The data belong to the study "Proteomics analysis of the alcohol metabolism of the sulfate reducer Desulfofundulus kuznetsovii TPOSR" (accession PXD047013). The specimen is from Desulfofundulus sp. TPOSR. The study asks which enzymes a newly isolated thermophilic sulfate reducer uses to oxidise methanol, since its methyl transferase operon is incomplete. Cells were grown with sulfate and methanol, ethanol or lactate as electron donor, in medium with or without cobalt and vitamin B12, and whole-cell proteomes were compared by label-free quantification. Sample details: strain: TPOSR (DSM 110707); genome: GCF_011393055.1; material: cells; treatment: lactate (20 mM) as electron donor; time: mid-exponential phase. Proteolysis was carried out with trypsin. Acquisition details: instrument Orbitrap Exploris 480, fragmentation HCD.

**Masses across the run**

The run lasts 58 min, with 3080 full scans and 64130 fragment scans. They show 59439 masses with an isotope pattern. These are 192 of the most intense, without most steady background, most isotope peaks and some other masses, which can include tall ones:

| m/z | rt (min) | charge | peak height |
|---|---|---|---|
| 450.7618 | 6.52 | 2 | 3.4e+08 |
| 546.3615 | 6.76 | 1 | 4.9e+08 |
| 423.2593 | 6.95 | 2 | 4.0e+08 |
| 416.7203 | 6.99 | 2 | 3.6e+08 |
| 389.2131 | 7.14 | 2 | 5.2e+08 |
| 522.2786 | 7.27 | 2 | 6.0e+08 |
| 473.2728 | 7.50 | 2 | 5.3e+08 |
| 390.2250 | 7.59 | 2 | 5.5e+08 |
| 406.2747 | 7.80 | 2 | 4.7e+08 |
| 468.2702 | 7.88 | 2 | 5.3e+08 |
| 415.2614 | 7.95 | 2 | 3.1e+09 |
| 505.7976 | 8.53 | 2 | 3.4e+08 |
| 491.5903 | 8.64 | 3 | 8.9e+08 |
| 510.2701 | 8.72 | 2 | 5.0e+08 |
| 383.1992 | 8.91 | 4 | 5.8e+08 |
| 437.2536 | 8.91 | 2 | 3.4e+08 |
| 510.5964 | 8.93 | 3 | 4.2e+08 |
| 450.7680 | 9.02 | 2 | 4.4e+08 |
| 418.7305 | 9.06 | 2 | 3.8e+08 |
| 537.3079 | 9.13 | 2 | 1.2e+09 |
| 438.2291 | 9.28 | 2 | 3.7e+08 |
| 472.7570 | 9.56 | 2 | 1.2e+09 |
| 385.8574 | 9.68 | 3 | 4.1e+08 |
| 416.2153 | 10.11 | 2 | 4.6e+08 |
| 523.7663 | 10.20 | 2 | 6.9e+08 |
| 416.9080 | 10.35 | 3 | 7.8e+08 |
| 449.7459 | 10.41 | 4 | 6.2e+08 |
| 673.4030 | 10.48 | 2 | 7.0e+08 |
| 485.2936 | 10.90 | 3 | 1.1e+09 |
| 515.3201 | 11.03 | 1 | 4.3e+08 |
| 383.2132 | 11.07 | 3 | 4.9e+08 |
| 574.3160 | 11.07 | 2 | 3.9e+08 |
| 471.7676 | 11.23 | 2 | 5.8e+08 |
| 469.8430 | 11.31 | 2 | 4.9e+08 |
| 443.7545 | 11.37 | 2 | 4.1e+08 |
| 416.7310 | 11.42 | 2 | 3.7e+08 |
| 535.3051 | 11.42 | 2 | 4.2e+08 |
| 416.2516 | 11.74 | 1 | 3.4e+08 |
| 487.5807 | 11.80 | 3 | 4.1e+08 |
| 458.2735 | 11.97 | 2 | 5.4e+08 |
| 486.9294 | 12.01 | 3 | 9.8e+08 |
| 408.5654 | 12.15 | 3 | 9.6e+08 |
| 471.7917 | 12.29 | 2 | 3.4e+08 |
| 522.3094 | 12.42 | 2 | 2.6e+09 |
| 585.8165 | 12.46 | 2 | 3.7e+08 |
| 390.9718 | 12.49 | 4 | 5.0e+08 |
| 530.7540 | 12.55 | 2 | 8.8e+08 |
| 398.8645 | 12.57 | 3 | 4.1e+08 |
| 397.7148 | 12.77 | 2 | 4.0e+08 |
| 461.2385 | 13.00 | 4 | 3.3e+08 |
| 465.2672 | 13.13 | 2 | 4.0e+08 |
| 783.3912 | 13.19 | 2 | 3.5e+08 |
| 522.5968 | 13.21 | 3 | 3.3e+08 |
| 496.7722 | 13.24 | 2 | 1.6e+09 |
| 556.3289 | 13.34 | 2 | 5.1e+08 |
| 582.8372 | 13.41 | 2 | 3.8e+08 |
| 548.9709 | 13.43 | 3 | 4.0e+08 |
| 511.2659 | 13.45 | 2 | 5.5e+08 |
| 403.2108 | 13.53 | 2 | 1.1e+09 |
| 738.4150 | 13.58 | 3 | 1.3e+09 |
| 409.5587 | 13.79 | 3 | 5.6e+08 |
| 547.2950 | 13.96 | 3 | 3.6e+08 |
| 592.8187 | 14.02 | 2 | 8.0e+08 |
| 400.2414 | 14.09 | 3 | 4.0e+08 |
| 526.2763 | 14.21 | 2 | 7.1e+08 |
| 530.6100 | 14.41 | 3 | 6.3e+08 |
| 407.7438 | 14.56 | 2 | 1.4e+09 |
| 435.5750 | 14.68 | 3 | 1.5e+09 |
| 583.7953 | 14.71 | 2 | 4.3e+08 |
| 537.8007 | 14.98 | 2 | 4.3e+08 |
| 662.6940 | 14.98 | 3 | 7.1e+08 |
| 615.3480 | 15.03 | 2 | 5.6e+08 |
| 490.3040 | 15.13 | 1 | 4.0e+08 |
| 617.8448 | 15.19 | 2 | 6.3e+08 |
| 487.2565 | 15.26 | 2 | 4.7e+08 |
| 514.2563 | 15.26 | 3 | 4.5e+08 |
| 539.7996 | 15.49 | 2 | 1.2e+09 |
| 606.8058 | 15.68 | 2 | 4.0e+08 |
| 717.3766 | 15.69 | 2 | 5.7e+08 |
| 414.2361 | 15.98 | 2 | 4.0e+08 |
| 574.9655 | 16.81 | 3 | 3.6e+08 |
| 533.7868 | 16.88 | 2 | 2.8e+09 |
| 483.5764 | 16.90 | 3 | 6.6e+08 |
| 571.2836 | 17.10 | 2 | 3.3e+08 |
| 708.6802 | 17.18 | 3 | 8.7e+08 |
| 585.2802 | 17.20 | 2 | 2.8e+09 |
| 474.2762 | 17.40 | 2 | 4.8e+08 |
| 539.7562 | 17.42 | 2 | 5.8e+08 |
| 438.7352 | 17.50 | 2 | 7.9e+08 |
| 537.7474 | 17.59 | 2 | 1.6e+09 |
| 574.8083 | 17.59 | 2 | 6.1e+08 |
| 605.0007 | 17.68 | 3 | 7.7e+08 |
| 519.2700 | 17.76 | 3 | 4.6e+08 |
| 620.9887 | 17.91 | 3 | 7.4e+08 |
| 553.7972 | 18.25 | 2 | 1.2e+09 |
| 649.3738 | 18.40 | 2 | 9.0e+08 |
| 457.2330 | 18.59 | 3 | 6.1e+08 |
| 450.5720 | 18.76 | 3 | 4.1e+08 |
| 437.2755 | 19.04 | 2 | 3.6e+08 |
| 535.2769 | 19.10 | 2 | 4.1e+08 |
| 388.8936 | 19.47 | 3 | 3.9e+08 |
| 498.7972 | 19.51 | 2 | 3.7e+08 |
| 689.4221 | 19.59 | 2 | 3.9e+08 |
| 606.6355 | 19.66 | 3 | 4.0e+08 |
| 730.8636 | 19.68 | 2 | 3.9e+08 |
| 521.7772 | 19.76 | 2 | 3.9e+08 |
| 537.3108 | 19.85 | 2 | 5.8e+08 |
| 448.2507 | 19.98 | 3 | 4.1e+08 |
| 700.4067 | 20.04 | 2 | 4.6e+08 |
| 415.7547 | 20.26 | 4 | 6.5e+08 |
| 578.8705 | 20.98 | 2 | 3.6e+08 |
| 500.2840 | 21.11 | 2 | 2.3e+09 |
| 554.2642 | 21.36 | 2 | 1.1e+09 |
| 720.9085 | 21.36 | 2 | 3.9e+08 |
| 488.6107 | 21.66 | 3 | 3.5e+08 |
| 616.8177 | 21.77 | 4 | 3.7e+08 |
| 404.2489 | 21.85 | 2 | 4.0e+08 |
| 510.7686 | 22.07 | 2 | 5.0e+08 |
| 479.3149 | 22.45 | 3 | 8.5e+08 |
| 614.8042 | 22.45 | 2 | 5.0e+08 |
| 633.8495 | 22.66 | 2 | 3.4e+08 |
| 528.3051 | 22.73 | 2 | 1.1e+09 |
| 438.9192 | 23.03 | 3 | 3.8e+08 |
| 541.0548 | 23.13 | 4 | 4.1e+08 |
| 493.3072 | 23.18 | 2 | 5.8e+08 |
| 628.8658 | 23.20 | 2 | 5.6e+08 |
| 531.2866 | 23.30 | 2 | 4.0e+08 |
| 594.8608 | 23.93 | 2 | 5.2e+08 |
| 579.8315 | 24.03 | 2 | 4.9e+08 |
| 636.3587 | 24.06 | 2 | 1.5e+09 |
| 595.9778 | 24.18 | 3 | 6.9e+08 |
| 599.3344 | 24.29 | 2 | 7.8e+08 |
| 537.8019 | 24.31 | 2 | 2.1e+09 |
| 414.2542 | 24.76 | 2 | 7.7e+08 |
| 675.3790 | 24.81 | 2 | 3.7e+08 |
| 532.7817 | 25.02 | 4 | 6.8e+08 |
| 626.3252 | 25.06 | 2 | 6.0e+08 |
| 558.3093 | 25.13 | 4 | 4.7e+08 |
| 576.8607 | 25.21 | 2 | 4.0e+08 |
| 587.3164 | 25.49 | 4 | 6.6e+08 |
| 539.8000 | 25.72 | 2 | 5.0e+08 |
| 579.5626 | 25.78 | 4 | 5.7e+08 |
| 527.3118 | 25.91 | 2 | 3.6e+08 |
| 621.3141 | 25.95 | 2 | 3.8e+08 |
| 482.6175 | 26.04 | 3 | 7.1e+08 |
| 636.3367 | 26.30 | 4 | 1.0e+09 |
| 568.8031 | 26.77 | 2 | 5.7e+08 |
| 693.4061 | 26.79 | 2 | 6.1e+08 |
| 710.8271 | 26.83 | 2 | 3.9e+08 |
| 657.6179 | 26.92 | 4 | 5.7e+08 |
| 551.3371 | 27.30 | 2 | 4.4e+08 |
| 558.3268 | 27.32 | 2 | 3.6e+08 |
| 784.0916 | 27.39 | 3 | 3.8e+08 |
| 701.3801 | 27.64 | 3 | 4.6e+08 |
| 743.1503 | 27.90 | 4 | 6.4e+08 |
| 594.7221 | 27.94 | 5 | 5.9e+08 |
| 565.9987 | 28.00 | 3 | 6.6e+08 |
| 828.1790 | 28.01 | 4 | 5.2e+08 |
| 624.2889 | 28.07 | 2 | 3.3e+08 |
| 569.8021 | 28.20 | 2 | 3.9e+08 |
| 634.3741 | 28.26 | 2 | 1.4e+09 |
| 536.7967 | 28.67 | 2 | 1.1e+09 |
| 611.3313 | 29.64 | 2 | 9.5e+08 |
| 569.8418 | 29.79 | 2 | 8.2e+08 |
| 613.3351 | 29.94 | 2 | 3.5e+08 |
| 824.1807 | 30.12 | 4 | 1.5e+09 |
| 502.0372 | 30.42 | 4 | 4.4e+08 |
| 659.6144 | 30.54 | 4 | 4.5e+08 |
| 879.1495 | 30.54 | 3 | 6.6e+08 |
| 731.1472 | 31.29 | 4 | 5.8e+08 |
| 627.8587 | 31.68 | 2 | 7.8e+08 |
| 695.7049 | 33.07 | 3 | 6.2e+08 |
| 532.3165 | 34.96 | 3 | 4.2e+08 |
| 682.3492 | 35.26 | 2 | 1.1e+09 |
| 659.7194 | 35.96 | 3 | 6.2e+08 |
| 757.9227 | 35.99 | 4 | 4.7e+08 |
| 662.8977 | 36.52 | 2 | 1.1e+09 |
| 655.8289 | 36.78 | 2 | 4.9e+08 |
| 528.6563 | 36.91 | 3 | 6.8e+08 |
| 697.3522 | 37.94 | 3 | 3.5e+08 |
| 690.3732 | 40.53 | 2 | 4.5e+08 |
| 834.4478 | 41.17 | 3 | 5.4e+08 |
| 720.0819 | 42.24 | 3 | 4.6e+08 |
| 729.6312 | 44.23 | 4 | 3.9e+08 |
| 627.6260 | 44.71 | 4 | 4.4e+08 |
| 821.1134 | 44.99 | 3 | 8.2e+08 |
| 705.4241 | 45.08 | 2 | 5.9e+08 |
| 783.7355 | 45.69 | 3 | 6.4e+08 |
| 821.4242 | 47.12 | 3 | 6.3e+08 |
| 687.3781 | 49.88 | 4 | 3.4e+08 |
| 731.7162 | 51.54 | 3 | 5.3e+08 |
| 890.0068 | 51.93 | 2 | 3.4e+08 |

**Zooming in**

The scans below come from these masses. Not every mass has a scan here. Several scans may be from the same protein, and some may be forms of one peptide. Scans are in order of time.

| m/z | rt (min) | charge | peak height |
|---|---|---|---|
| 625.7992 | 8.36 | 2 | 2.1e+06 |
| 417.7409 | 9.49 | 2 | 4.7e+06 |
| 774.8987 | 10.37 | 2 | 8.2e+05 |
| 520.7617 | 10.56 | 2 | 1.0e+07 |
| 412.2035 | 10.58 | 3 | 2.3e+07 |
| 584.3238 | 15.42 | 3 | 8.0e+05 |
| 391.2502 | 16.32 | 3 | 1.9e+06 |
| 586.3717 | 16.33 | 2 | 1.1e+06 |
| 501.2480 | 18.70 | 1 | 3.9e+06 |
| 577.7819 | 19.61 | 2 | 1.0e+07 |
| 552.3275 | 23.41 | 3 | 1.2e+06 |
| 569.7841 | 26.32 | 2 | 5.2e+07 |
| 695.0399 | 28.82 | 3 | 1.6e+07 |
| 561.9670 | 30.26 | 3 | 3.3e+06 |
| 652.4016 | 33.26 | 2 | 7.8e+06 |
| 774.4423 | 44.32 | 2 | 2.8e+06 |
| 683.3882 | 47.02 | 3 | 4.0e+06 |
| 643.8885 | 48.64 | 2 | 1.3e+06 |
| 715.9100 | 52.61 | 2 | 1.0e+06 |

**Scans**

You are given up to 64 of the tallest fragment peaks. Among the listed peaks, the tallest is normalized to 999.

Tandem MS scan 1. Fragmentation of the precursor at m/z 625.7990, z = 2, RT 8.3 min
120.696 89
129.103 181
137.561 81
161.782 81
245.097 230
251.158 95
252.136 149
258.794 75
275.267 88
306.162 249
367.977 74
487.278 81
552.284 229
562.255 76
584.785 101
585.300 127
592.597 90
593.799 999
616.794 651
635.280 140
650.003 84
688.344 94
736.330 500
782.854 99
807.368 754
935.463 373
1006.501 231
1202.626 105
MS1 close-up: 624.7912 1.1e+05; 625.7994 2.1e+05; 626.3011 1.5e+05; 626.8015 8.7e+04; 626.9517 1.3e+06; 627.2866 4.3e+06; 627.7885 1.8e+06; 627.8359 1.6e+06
Rank 1: M[+15.9949]PAKASAE[+14.0157]EMR (confidence 40%); or M[+15.9949]PAKASAEE[+14.0157]MR (confidence 40%)
The site of the modification is ambiguous.
Source protein: Fe-S oxidoreductase (SAMN02745219_00879, A0A1M6DAP5, Desulfofundulus thermosubterraneus), if the peptide is right
Ions assigned under the best match: y(2) at 306.162, y(6) at 736.330, y(7) at 807.368, y(8) at 935.463, y(9) at 1006.501, y(10)(2+) at 552.284, b(2) at 245.097, b(3)-CH4SO at 252.136, precursor-CH4SO(2+) at 593.799, precursor-H2O(2+) at 616.794

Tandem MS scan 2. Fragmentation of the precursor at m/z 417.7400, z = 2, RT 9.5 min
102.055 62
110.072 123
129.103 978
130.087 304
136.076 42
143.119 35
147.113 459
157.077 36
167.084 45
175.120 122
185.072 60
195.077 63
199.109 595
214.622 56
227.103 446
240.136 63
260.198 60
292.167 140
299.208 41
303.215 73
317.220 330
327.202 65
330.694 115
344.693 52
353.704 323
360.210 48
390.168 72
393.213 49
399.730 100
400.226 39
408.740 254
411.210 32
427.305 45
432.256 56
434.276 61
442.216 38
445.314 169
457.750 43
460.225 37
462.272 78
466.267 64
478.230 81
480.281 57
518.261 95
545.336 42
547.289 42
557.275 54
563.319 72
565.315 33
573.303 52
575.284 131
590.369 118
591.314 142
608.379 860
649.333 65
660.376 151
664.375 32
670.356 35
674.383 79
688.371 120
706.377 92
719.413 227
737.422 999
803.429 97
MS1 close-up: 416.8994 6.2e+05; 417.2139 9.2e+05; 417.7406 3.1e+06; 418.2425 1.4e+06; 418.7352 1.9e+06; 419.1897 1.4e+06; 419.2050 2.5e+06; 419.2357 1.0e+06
Rank 1: PEYKGLK (confidence 99%)
Source protein: Fe-S oxidoreductase (SAMN02745219_00879, A0A1M6DAP5, Desulfofundulus thermosubterraneus)
Ions assigned: y(1) at 147.113, y(2) at 260.198, y(3) at 317.220, y(4) at 445.314, y(5) at 608.379, y(6) at 737.422, b(2) at 227.103, b(3) at 390.168, b(4) at 518.261, b(5) at 575.284, b(6) at 688.371, y(1)-H2O at 129.103, y(1)-NH3 at 130.087, y(3)-H2O at 299.208, y(4)-H2O at 427.305, y(6)-H2O at 719.413, y(6)-H2O(2+) at 360.210, b(5)-H2O at 557.275, b(6)-H2O at 670.356, a(2) at 199.109, a(5) at 547.289, a(6) at 660.376, precursor-H2O(2+) at 408.740, int YK at 292.167, int YKGL at 462.272, int EYKG at 478.230, Imm-E at 102.055, Imm-Y at 136.076

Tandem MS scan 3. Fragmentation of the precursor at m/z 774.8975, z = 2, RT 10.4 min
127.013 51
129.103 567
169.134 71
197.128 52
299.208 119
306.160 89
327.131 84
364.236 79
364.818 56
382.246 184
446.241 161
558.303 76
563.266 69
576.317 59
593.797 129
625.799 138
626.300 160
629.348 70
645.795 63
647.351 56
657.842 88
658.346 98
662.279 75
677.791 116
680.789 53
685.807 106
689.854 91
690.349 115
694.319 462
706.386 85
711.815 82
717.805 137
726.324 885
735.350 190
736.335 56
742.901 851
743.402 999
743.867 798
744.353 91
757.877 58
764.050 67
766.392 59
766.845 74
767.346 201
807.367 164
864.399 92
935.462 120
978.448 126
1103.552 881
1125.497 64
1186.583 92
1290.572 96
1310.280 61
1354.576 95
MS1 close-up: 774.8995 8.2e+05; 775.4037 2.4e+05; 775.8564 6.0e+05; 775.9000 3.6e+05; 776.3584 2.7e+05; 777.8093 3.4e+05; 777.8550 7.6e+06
Rank 1: GLKM[+15.9949]PAKASAE[+14.0157]EMR (confidence 45%); or GLKM[+15.9949]PAKASAEE[+14.0157]MR (confidence 45%)
The site of the modification is ambiguous.
Source protein: Fe-S oxidoreductase (SAMN02745219_00879, A0A1M6DAP5, Desulfofundulus thermosubterraneus)
Ions assigned under the best match: y(2) at 306.160, y(6) at 736.335, y(7) at 807.367, y(8) at 935.462, y(10) at 1103.552, y(11)(2+) at 625.799, b(3) at 299.208, b(4) at 446.241, y(11)-CH4SO at 1186.583, y(11)-CH4SO(2+) at 593.797, b(4)-CH4SO at 382.246, precursor-CH4SO(2+) at 742.901, precursor-NH3(2+) at 766.392, y(11)(2+)+i at 626.300, precursor-CH4SO(2+)+i at 743.402

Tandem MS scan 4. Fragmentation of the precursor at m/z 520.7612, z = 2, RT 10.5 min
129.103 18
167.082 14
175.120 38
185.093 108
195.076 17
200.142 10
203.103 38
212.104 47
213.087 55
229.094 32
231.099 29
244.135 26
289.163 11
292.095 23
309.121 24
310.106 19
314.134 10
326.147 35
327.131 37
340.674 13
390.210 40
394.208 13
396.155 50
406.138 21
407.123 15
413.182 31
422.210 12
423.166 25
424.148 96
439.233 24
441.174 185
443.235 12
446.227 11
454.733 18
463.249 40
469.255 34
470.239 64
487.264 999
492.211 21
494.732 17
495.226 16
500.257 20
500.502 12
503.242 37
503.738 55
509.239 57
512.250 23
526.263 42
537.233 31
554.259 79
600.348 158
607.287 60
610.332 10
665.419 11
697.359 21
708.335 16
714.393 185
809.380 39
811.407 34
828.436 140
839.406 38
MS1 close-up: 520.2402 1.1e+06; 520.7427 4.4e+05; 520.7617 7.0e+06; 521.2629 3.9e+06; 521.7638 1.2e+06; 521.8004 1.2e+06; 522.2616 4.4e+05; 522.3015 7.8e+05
Rank 1: DPNNIPTNR (confidence 99%)
Source protein: Fe-S oxidoreductase (SAMN02745219_00879, A0A1M6DAP5, Desulfofundulus thermosubterraneus)
Ions assigned: y(1) at 175.120, y(2) at 289.163, y(3) at 390.210, y(4) at 487.264, y(4)(2+) at 244.135, y(5) at 600.348, y(6) at 714.393, y(7) at 828.436, y(8)(2+) at 463.249, b(2) at 213.087, b(3) at 327.131, b(4) at 441.174, b(5) at 554.259, y(4)-H2O at 469.255, y(4)-NH3 at 470.239, y(6)-NH3 at 697.359, y(7)-NH3 at 811.407, y(8)-NH3(2+) at 454.733, b(2)-H2O at 195.076, b(3)-H2O at 309.121, b(3)-NH3 at 310.106, b(4)-H2O at 423.166, b(4)-NH3 at 424.148, b(5)-NH3 at 537.233, a(2) at 185.093, a(4) at 413.182, a(5) at 526.263, precursor-NH3(2+) at 512.250, int PN at 212.104, int NN at 229.094, int PNN at 326.147, int PNNI at 439.233

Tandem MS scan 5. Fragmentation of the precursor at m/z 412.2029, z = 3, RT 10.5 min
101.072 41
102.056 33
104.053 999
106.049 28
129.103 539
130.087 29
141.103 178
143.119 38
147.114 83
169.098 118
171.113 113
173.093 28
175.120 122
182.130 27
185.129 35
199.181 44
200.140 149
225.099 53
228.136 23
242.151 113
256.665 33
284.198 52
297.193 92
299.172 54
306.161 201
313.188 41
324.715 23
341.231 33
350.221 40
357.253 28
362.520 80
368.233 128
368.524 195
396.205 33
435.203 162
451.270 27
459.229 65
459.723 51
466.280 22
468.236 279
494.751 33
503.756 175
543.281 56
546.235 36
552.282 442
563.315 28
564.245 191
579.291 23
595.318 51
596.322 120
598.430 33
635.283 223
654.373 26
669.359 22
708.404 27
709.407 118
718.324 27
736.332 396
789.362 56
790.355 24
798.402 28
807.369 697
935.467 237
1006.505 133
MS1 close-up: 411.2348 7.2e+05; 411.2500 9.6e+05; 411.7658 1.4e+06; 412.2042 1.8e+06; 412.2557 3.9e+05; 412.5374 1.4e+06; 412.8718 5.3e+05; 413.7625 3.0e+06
Rank 1: no confident match

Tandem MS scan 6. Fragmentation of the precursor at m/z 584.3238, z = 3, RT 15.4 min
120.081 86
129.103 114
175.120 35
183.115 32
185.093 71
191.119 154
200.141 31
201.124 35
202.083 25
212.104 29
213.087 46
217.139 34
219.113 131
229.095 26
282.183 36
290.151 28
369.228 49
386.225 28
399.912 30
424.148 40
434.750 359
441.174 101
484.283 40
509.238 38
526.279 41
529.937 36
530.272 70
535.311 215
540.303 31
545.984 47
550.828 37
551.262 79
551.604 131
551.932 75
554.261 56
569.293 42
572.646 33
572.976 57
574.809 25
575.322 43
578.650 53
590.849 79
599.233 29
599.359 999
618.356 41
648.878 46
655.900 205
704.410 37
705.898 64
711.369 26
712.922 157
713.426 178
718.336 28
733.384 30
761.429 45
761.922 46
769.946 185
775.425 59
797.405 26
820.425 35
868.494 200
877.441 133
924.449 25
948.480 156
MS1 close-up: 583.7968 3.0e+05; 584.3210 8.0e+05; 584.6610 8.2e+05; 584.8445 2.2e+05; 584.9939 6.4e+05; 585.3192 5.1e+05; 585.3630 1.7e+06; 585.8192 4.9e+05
Relative to scan 4, the neutral mass is about 710.44 Da heavier. The peaks in common include that scan's b(2), b(4) and b(5). Moved by the same mass, divided by the ion's charge: that scan's y(4)(2+) to 599.359 (y(10)(2+) here).
Rank 1: DPNNIPTNRAELIRK (confidence 90%)
Source protein: Fe-S oxidoreductase (SAMN02745219_00879, A0A1M6DAP5, Desulfofundulus thermosubterraneus)
Ions assigned: y(9)(2+) at 550.828, y(10)(2+) at 599.359, y(11)(2+) at 655.900, y(12)(2+) at 712.922, y(13)(2+) at 769.946, y(14)(3+) at 545.984, b(2) at 213.087, b(4) at 441.174, b(5) at 554.261, y(1)-H2O at 129.103, y(3)-NH3(2+) at 200.141, y(10)-NH3(2+) at 590.849, y(12)-NH3(2+) at 704.410, y(13)-NH3(2+) at 761.429, b(4)-NH3 at 424.148, a(2) at 185.093, precursor-NH3(3+) at 578.650, y(12)(2+)+i at 713.426

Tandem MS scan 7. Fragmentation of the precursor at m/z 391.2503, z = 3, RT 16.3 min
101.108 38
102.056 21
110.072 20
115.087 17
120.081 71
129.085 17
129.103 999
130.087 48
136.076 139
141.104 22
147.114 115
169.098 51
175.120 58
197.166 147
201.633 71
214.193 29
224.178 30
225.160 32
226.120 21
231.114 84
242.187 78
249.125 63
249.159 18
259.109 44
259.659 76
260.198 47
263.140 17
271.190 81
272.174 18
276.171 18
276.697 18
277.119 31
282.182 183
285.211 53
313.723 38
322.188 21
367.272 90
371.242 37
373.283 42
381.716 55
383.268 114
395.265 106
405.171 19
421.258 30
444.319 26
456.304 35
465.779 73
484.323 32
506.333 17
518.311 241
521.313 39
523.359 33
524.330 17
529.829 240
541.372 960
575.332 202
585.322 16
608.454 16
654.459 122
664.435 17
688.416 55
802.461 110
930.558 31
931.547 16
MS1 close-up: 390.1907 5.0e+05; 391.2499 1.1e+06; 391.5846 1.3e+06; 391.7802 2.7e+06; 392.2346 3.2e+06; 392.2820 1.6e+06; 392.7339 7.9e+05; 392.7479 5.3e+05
Rank 1: IKKNLGPVRF (confidence 99%)
Source protein: LL-diaminopimelate aminotransferase (dapL, A0A1M6BR64, Desulfofundulus thermosubterraneus)
Ions assigned: y(2) at 322.188, y(3) at 421.258, y(4) at 518.311, y(4)(2+) at 259.659, y(5) at 575.332, y(6) at 688.416, y(7) at 802.461, y(8) at 930.558, y(8)(2+) at 465.779, y(9)(2+) at 529.829, b(2) at 242.187, b(4) at 484.323, y(9)-NH3(2+) at 521.313, b(2)-H2O at 224.178, b(2)-NH3 at 225.160, a(2) at 214.193, int KKN at 371.242, Imm-K at 101.108, Imm-F at 120.081

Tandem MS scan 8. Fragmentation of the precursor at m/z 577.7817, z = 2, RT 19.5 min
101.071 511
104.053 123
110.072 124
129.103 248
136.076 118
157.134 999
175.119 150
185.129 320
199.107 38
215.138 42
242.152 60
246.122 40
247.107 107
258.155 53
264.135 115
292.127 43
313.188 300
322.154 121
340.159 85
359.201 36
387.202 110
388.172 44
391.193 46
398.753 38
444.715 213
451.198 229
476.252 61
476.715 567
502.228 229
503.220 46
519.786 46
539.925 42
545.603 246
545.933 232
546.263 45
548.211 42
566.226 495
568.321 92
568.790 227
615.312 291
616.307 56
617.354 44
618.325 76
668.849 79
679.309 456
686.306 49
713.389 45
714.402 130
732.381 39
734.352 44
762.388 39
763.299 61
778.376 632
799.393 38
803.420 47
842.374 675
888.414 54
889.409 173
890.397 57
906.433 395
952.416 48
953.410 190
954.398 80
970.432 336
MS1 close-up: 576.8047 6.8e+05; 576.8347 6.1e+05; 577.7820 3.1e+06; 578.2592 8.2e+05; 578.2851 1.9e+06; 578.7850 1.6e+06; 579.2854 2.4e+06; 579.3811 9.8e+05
Rank 1: AIQYLDEM[+15.9949]R (confidence 99%)
Source protein: Fe-S oxidoreductase (SAMN02745219_00879, A0A1M6DAP5, Desulfofundulus thermosubterraneus)
Ions assigned: y(1) at 175.119, y(2) at 322.154, y(3) at 451.198, y(4) at 566.226, y(5) at 679.309, y(5)(2+) at 340.159, y(6) at 842.374, y(7) at 970.432, b(2) at 185.129, b(3) at 313.188, b(4) at 476.252, y(2)-CH4SO at 258.155, y(3)-CH4SO at 387.202, y(4)-CH4SO at 502.228, y(4)-H2O at 548.211, y(5)-CH4SO at 615.312, y(6)-CH4SO at 778.376, y(7)-CH4SO at 906.433, y(7)-H2O at 952.416, y(7)-NH3 at 953.410, y(7)-H2O(2+) at 476.715, a(2) at 157.134, int IQ at 242.152, Imm-Q at 101.071, Imm-M at 104.053, Imm-Y at 136.076

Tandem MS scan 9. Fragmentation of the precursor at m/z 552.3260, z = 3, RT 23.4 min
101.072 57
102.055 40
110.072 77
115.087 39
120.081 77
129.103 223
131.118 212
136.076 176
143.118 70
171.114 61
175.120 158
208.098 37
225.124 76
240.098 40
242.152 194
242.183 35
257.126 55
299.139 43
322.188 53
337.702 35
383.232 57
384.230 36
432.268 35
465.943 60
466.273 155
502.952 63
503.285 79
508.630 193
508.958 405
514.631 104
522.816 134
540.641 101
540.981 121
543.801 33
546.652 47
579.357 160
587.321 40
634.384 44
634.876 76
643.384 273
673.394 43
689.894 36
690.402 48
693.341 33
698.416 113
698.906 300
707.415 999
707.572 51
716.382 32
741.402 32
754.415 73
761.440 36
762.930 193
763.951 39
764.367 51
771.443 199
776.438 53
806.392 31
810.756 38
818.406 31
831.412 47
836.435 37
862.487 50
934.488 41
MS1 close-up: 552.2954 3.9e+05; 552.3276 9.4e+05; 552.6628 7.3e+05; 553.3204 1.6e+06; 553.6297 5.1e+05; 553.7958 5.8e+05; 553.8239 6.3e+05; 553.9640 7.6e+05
Rank 1: LQQQLLKEIERTR (confidence 99%)
Source protein: RsbT antagonist protein RsbS (SAMN02745219_01310, A0A1M6EWL3, Desulfofundulus thermosubterraneus)
Ions assigned: y(1) at 175.120, y(3) at 432.268, y(5)(2+) at 337.702, y(7)(2+) at 466.273, y(8)(2+) at 522.816, y(9)(2+) at 579.357, y(10)(2+) at 643.384, y(11)(2+) at 707.415, y(12)(2+) at 771.443, y(12)(3+) at 514.631, b(2) at 242.152, b(11)(2+) at 690.402, y(10)-H2O(2+) at 634.384, y(10)-NH3(2+) at 634.876, y(11)-H2O(2+) at 698.416, y(11)-NH3(2+) at 698.906, y(12)-NH3(2+) at 762.930, b(2)-NH3 at 225.124, precursor-NH3(3+) at 546.652, int QQ at 257.126, Imm-Q at 101.072, Imm-E at 102.055

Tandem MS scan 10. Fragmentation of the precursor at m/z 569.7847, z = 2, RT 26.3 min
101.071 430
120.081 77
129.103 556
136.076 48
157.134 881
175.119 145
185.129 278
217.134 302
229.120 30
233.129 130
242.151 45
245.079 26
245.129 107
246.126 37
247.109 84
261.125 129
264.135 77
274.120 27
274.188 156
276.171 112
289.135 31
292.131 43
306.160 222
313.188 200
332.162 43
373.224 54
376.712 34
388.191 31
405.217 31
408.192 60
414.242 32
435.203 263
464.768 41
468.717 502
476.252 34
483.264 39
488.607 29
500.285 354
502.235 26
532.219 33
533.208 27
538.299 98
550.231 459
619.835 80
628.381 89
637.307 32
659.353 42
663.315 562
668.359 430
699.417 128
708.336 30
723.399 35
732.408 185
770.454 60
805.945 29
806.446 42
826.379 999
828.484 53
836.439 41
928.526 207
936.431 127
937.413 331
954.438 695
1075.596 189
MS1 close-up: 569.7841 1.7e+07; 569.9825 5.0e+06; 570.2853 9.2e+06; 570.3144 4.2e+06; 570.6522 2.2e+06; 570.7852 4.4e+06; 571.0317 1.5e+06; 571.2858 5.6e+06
Relative to scan 8, this peptide measures about 15.99 Da lighter. Shared peaks include scan 8's b(2), b(3), b(4) and y(1). Shifted by that mass, divided by the ion's charge: that scan's y(2) to 306.160, y(3) to 435.203, y(4) to 550.231, y(5) to 663.315, y(5)(2+) to 332.162.
Rank 1: AIQYLDEMR (confidence 99%)
Source protein: Fe-S oxidoreductase (SAMN02745219_00879, A0A1M6DAP5, Desulfofundulus thermosubterraneus)
Ions assigned: y(1) at 175.119, y(2) at 306.160, y(3) at 435.203, y(4) at 550.231, y(5) at 663.315, y(5)(2+) at 332.162, y(6) at 826.379, y(7) at 954.438, b(2) at 185.129, b(3) at 313.188, b(4) at 476.252, y(2)-NH3 at 289.135, y(4)-H2O at 532.219, y(4)-NH3 at 533.208, y(7)-H2O at 936.431, y(7)-NH3 at 937.413, y(7)-H2O(2+) at 468.717, a(2) at 157.134, int LD at 229.120, int IQ at 242.151, int DE at 245.079, int QY-CO at 264.135, int QY at 292.131, int IQY at 405.217, Imm-Q at 101.071, Imm-Y at 136.076

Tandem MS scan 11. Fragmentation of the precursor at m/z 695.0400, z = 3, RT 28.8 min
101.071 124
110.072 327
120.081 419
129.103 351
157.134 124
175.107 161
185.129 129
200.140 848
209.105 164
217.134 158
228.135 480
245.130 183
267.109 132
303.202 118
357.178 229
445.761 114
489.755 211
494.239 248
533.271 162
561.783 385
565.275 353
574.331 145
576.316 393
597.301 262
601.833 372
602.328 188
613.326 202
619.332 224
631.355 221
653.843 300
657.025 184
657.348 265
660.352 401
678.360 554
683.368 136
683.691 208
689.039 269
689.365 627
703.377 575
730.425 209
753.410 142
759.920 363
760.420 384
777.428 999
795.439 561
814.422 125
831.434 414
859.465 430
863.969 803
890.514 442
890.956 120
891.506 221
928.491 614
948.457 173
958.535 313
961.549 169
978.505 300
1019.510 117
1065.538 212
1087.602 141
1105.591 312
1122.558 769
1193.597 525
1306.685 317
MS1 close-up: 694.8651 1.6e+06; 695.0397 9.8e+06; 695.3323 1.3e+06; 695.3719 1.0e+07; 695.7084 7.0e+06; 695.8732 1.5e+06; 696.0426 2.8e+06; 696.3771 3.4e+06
Rank 1: NLEHALVLAGSFQERDKGV (confidence 99%)
Source protein: RsbT antagonist protein RsbS (SAMN02745219_01310, A0A1M6EWL3, Desulfofundulus thermosubterraneus)
Ions assigned: y(2) at 175.107, y(3) at 303.202, y(5) at 574.331, y(6) at 703.377, y(7) at 831.434, y(8) at 978.505, y(8)(2+) at 489.755, y(9) at 1065.538, y(9)(2+) at 533.271, y(10) at 1122.558, y(10)(2+) at 561.783, y(11) at 1193.597, y(11)(2+) at 597.301, y(12) at 1306.685, y(12)(2+) at 653.843, y(14)(2+) at 759.920, y(15)(2+) at 795.439, y(16)(2+) at 863.969, y(16)(3+) at 576.316, y(17)(2+) at 928.491, y(17)(3+) at 619.332, y(18)(3+) at 657.025, b(2) at 228.135, b(3) at 357.178, b(4) at 494.239, b(5) at 565.275, b(6) at 678.360, b(7) at 777.428, b(8) at 890.514, b(8)(2+) at 445.761, b(9) at 961.549, b(16)(2+) at 890.956, b(6)-H2O at 660.352, b(11)-H2O at 1087.602, a(2) at 200.140, precursor-H2O(3+) at 689.039, precursor-NH3(3+) at 689.365, int AL-CO at 157.134, int AL at 185.129, int HA at 209.105, int EH at 267.109, Imm-Q at 101.071, Imm-H at 110.072, Imm-F at 120.081, y(14)(2+)+i at 760.420

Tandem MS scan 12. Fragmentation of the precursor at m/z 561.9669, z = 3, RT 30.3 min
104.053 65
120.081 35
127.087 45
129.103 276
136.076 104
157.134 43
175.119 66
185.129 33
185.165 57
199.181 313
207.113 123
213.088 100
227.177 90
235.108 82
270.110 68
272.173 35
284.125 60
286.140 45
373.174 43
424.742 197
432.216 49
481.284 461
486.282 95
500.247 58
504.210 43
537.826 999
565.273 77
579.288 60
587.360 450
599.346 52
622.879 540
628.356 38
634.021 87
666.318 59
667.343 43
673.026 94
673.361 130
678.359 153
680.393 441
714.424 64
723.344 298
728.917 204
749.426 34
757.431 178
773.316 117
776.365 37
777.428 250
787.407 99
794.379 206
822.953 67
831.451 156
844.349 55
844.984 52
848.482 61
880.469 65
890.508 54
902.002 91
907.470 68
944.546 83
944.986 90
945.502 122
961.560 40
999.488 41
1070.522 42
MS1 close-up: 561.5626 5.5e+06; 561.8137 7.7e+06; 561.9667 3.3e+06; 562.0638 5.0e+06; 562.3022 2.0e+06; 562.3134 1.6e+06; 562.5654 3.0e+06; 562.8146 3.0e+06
Compared with scan 11, the neutral mass is about 399.22 Da lighter. Recurring here: scan 11's b(5), b(6), b(7), b(8) and b(9). Moved by the same mass: that scan's y(7) to 432.216 (y(3) here), y(8) to 579.288 (y(4) here), y(9) to 666.318 (y(5) here), y(10) to 723.344 (y(6) here), y(11) to 794.379 (y(7) here).
Rank 1: NLEHALVLAGSFQER (confidence 99%)
Source protein: RsbT antagonist protein RsbS (SAMN02745219_01310, A0A1M6EWL3, Desulfofundulus thermosubterraneus)
Ions assigned: y(1) at 175.119, y(3) at 432.216, y(4) at 579.288, y(5) at 666.318, y(6) at 723.344, y(7) at 794.379, y(8) at 907.470, b(5) at 565.273, b(6) at 678.359, b(7) at 777.428, b(8) at 890.508, b(9) at 961.560, b(9)(2+) at 481.284, y(7)-H2O at 776.365, Imm-F at 120.081

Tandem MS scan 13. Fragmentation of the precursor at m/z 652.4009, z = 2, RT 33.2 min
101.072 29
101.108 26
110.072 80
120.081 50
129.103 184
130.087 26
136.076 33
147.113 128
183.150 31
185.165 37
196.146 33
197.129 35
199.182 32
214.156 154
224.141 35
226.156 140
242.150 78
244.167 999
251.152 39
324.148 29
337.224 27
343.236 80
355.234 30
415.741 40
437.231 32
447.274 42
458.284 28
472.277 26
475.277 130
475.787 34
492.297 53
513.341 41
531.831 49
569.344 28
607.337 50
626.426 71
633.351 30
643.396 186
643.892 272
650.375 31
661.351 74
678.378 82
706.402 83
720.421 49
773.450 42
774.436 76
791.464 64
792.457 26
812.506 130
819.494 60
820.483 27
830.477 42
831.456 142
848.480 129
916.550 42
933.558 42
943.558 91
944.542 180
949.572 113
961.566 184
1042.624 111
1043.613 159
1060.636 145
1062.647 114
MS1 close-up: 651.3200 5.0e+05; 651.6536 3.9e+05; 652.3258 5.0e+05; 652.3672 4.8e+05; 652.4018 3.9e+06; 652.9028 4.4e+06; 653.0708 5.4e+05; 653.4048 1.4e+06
Rank 1: QILHWLGIVPK (confidence 99%)
Source protein: Fe-S oxidoreductase (SAMN02745219_00879, A0A1M6DAP5, Desulfofundulus thermosubterraneus)
Ions assigned: y(1) at 147.113, y(2) at 244.167, y(3) at 343.236, y(5) at 513.341, y(6) at 626.426, y(7) at 812.506, y(8) at 949.572, y(9) at 1062.647, y(9)(2+) at 531.831, b(2) at 242.150, b(3) at 355.234, b(4) at 492.297, b(5) at 678.378, b(6) at 791.464, b(7) at 848.480, b(8) at 961.566, b(9) at 1060.636, y(1)-H2O at 129.103, y(1)-NH3 at 130.087, y(2)-H2O at 226.156, b(2)-H2O at 224.141, b(3)-H2O at 337.224, b(5)-NH3 at 661.351, b(6)-H2O at 773.450, b(6)-NH3 at 774.436, b(7)-H2O at 830.477, b(7)-NH3 at 831.456, b(7)-H2O(2+) at 415.741, b(8)-H2O at 943.558, b(8)-NH3 at 944.542, b(8)-H2O(2+) at 472.277, b(9)-H2O at 1042.624, b(9)-NH3 at 1043.613, a(1) at 101.072, a(2) at 214.156, a(5) at 650.375, a(7) at 820.483, precursor-H2O(2+) at 643.396, precursor-NH3(2+) at 643.892, int VP at 197.129, int LH at 251.152, int HW at 324.148, int LHW at 437.231, Imm-K at 101.108, Imm-H at 110.072

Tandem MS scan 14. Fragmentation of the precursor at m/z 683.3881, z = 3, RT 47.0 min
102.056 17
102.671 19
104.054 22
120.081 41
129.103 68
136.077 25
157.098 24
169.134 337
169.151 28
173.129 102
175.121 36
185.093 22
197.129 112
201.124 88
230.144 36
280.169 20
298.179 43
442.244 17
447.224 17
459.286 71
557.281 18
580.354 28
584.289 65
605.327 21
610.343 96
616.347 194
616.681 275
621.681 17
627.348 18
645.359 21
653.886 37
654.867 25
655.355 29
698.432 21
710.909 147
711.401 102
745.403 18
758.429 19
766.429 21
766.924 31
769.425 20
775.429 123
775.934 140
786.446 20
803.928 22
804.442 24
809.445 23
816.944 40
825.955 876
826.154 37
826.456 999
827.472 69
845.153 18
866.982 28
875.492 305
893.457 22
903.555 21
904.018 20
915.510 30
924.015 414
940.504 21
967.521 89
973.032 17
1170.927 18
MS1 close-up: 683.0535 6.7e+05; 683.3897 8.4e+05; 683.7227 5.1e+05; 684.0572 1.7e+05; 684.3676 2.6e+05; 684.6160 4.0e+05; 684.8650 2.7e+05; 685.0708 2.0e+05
Rank 1: not identified

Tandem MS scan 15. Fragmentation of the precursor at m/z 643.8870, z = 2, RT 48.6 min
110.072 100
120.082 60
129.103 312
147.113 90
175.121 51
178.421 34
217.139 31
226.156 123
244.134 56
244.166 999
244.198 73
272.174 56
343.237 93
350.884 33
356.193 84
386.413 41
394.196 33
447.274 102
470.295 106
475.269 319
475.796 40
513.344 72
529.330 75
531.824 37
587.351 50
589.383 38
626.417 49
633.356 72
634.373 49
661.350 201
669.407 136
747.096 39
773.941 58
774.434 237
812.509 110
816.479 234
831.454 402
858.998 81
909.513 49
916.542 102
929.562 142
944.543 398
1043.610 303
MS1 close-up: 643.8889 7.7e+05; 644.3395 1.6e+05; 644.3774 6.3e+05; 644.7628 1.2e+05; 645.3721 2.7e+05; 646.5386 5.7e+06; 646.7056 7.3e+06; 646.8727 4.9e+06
Against scan 13, this peptide measures about 17.03 Da lighter. Recurring here: that scan's y(1), y(2), y(3), y(5), y(6), y(7) and y(9)(2+). Moved by the same mass: scan 13's b(4) to 475.269, b(5) to 661.350, b(6) to 774.434, b(7) to 831.454, b(8) to 944.543.
Rank 1: [-17.0265]-QILHWLGIVPK (confidence 99%)
Source protein: Fe-S oxidoreductase (SAMN02745219_00879, A0A1M6DAP5, Desulfofundulus thermosubterraneus)
Ions assigned: y(1) at 147.113, y(2) at 244.166, y(3) at 343.237, y(5) at 513.344, y(6) at 626.417, y(7) at 812.509, y(9)(2+) at 531.824, b(4) at 475.269, b(5) at 661.350, b(6) at 774.434, b(7) at 831.454, b(8) at 944.543, b(9) at 1043.610, y(1)-H2O at 129.103, y(2)-H2O at 226.156, a(4) at 447.274, a(5) at 633.356, a(8) at 916.542, Imm-H at 110.072

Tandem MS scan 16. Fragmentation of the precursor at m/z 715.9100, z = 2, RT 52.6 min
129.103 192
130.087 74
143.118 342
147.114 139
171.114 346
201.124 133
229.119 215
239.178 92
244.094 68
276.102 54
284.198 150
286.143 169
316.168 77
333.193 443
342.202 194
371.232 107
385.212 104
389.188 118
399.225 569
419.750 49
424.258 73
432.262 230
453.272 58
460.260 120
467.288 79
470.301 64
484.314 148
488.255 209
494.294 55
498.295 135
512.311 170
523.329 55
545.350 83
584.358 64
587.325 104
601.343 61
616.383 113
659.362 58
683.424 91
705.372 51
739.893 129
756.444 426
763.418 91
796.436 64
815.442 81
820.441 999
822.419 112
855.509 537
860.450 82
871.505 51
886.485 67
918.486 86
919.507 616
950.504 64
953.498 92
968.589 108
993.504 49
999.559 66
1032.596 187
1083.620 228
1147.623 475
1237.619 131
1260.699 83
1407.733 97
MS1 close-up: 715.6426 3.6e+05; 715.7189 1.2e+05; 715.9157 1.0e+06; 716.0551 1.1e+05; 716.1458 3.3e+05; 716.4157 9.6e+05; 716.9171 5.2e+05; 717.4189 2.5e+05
Rank 1: GLIDLVGM[+15.9949]ALVWK (confidence 99%)
Source protein: Fe-S oxidoreductase (SAMN02745219_00879, A0A1M6DAP5, Desulfofundulus thermosubterraneus)
Ions assigned: y(1) at 147.114, y(2) at 333.193, y(3) at 432.262, y(4) at 545.350, y(5) at 616.383, y(6) at 763.418, y(7) at 820.441, y(8) at 919.507, y(8)(2+) at 460.260, y(9) at 1032.596, y(10) at 1147.623, y(11) at 1260.699, b(2) at 171.114, b(3) at 284.198, b(4) at 399.225, b(5) at 512.311, b(8) at 815.442, b(10) at 999.559, y(1)-H2O at 129.103, y(1)-NH3 at 130.087, y(2)-NH3 at 316.168, y(7)-CH4SO at 756.444, y(10)-CH4SO at 1083.620, b(5)-H2O at 494.294, a(2) at 143.118, a(4) at 371.232, a(5) at 484.314, int ID at 229.119, int GM[+15.9949]A at 276.102, int LID at 342.202, int DLVG at 385.212, int GM[+15.9949]AL at 389.188
Further peaks fit a co-eluting peptide: SLRQVVTAVADGAIAAVSAEKYLEQNR/4 at m/z 715.64, with b(2) at 201.124, b(5) at 584.358, b(6) at 683.424, y(6) at 822.419, b(8) at 855.509, y(7) at 950.504, y(10) at 1237.619, y(12) at 1407.733

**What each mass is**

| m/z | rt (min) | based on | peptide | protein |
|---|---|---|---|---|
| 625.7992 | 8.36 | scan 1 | M[+15.9949]PAKASAE[+14.0157]EMR (only a guess) | Fe-S oxidoreductase (A0A1M6DAP5), if the peptide is right |
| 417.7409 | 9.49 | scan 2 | PEYKGLK | Fe-S oxidoreductase (A0A1M6DAP5) |
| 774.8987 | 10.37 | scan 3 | GLKM[+15.9949]PAKASAE[+14.0157]EMR (site uncertain) | Fe-S oxidoreductase (A0A1M6DAP5) |
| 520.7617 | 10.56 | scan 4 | DPNNIPTNR | Fe-S oxidoreductase (A0A1M6DAP5) |
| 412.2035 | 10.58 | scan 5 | unlabelled | - |
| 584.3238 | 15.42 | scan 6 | DPNNIPTNRAELIRK | Fe-S oxidoreductase (A0A1M6DAP5) |
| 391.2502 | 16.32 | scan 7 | IKKNLGPVRF | dapL |
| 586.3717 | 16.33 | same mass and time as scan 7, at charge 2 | IKKNLGPVRF | dapL |
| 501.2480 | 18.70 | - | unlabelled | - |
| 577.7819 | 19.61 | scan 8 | AIQYLDEM[+15.9949]R | Fe-S oxidoreductase (A0A1M6DAP5) |
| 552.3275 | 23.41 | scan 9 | LQQQLLKEIERTR | RsbT antagonist protein RsbS (A0A1M6EWL3) |
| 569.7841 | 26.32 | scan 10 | AIQYLDEMR | Fe-S oxidoreductase (A0A1M6DAP5) |
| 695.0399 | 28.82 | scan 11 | NLEHALVLAGSFQERDKGV | RsbT antagonist protein RsbS (A0A1M6EWL3) |
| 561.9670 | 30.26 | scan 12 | NLEHALVLAGSFQER | RsbT antagonist protein RsbS (A0A1M6EWL3) |
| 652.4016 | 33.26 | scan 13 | QILHWLGIVPK | Fe-S oxidoreductase (A0A1M6DAP5) |
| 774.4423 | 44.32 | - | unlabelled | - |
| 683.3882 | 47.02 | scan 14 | unlabelled | - |
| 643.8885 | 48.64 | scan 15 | [-17.0265]-QILHWLGIVPK | Fe-S oxidoreductase (A0A1M6DAP5) |
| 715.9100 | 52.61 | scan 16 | GLIDLVGM[+15.9949]ALVWK | Fe-S oxidoreductase (A0A1M6DAP5) |

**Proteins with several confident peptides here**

- Scans 2, 3, 4, 6, 8, 10, 13, 15 and 16: 7 peptides of Fe-S oxidoreductase (SAMN02745219_00879, A0A1M6DAP5, Desulfofundulus thermosubterraneus). These scans cover residues 2-19, 35-43, 74-88, 150-160 and 448-460 of its 460 residues. Scan 1 may belong here too.
- Scans 9, 11 and 12: 3 peptides of RsbT antagonist protein RsbS (SAMN02745219_01310, A0A1M6EWL3, Desulfofundulus thermosubterraneus). These scans cover residues 26-38 and 102-120 of its 120 residues.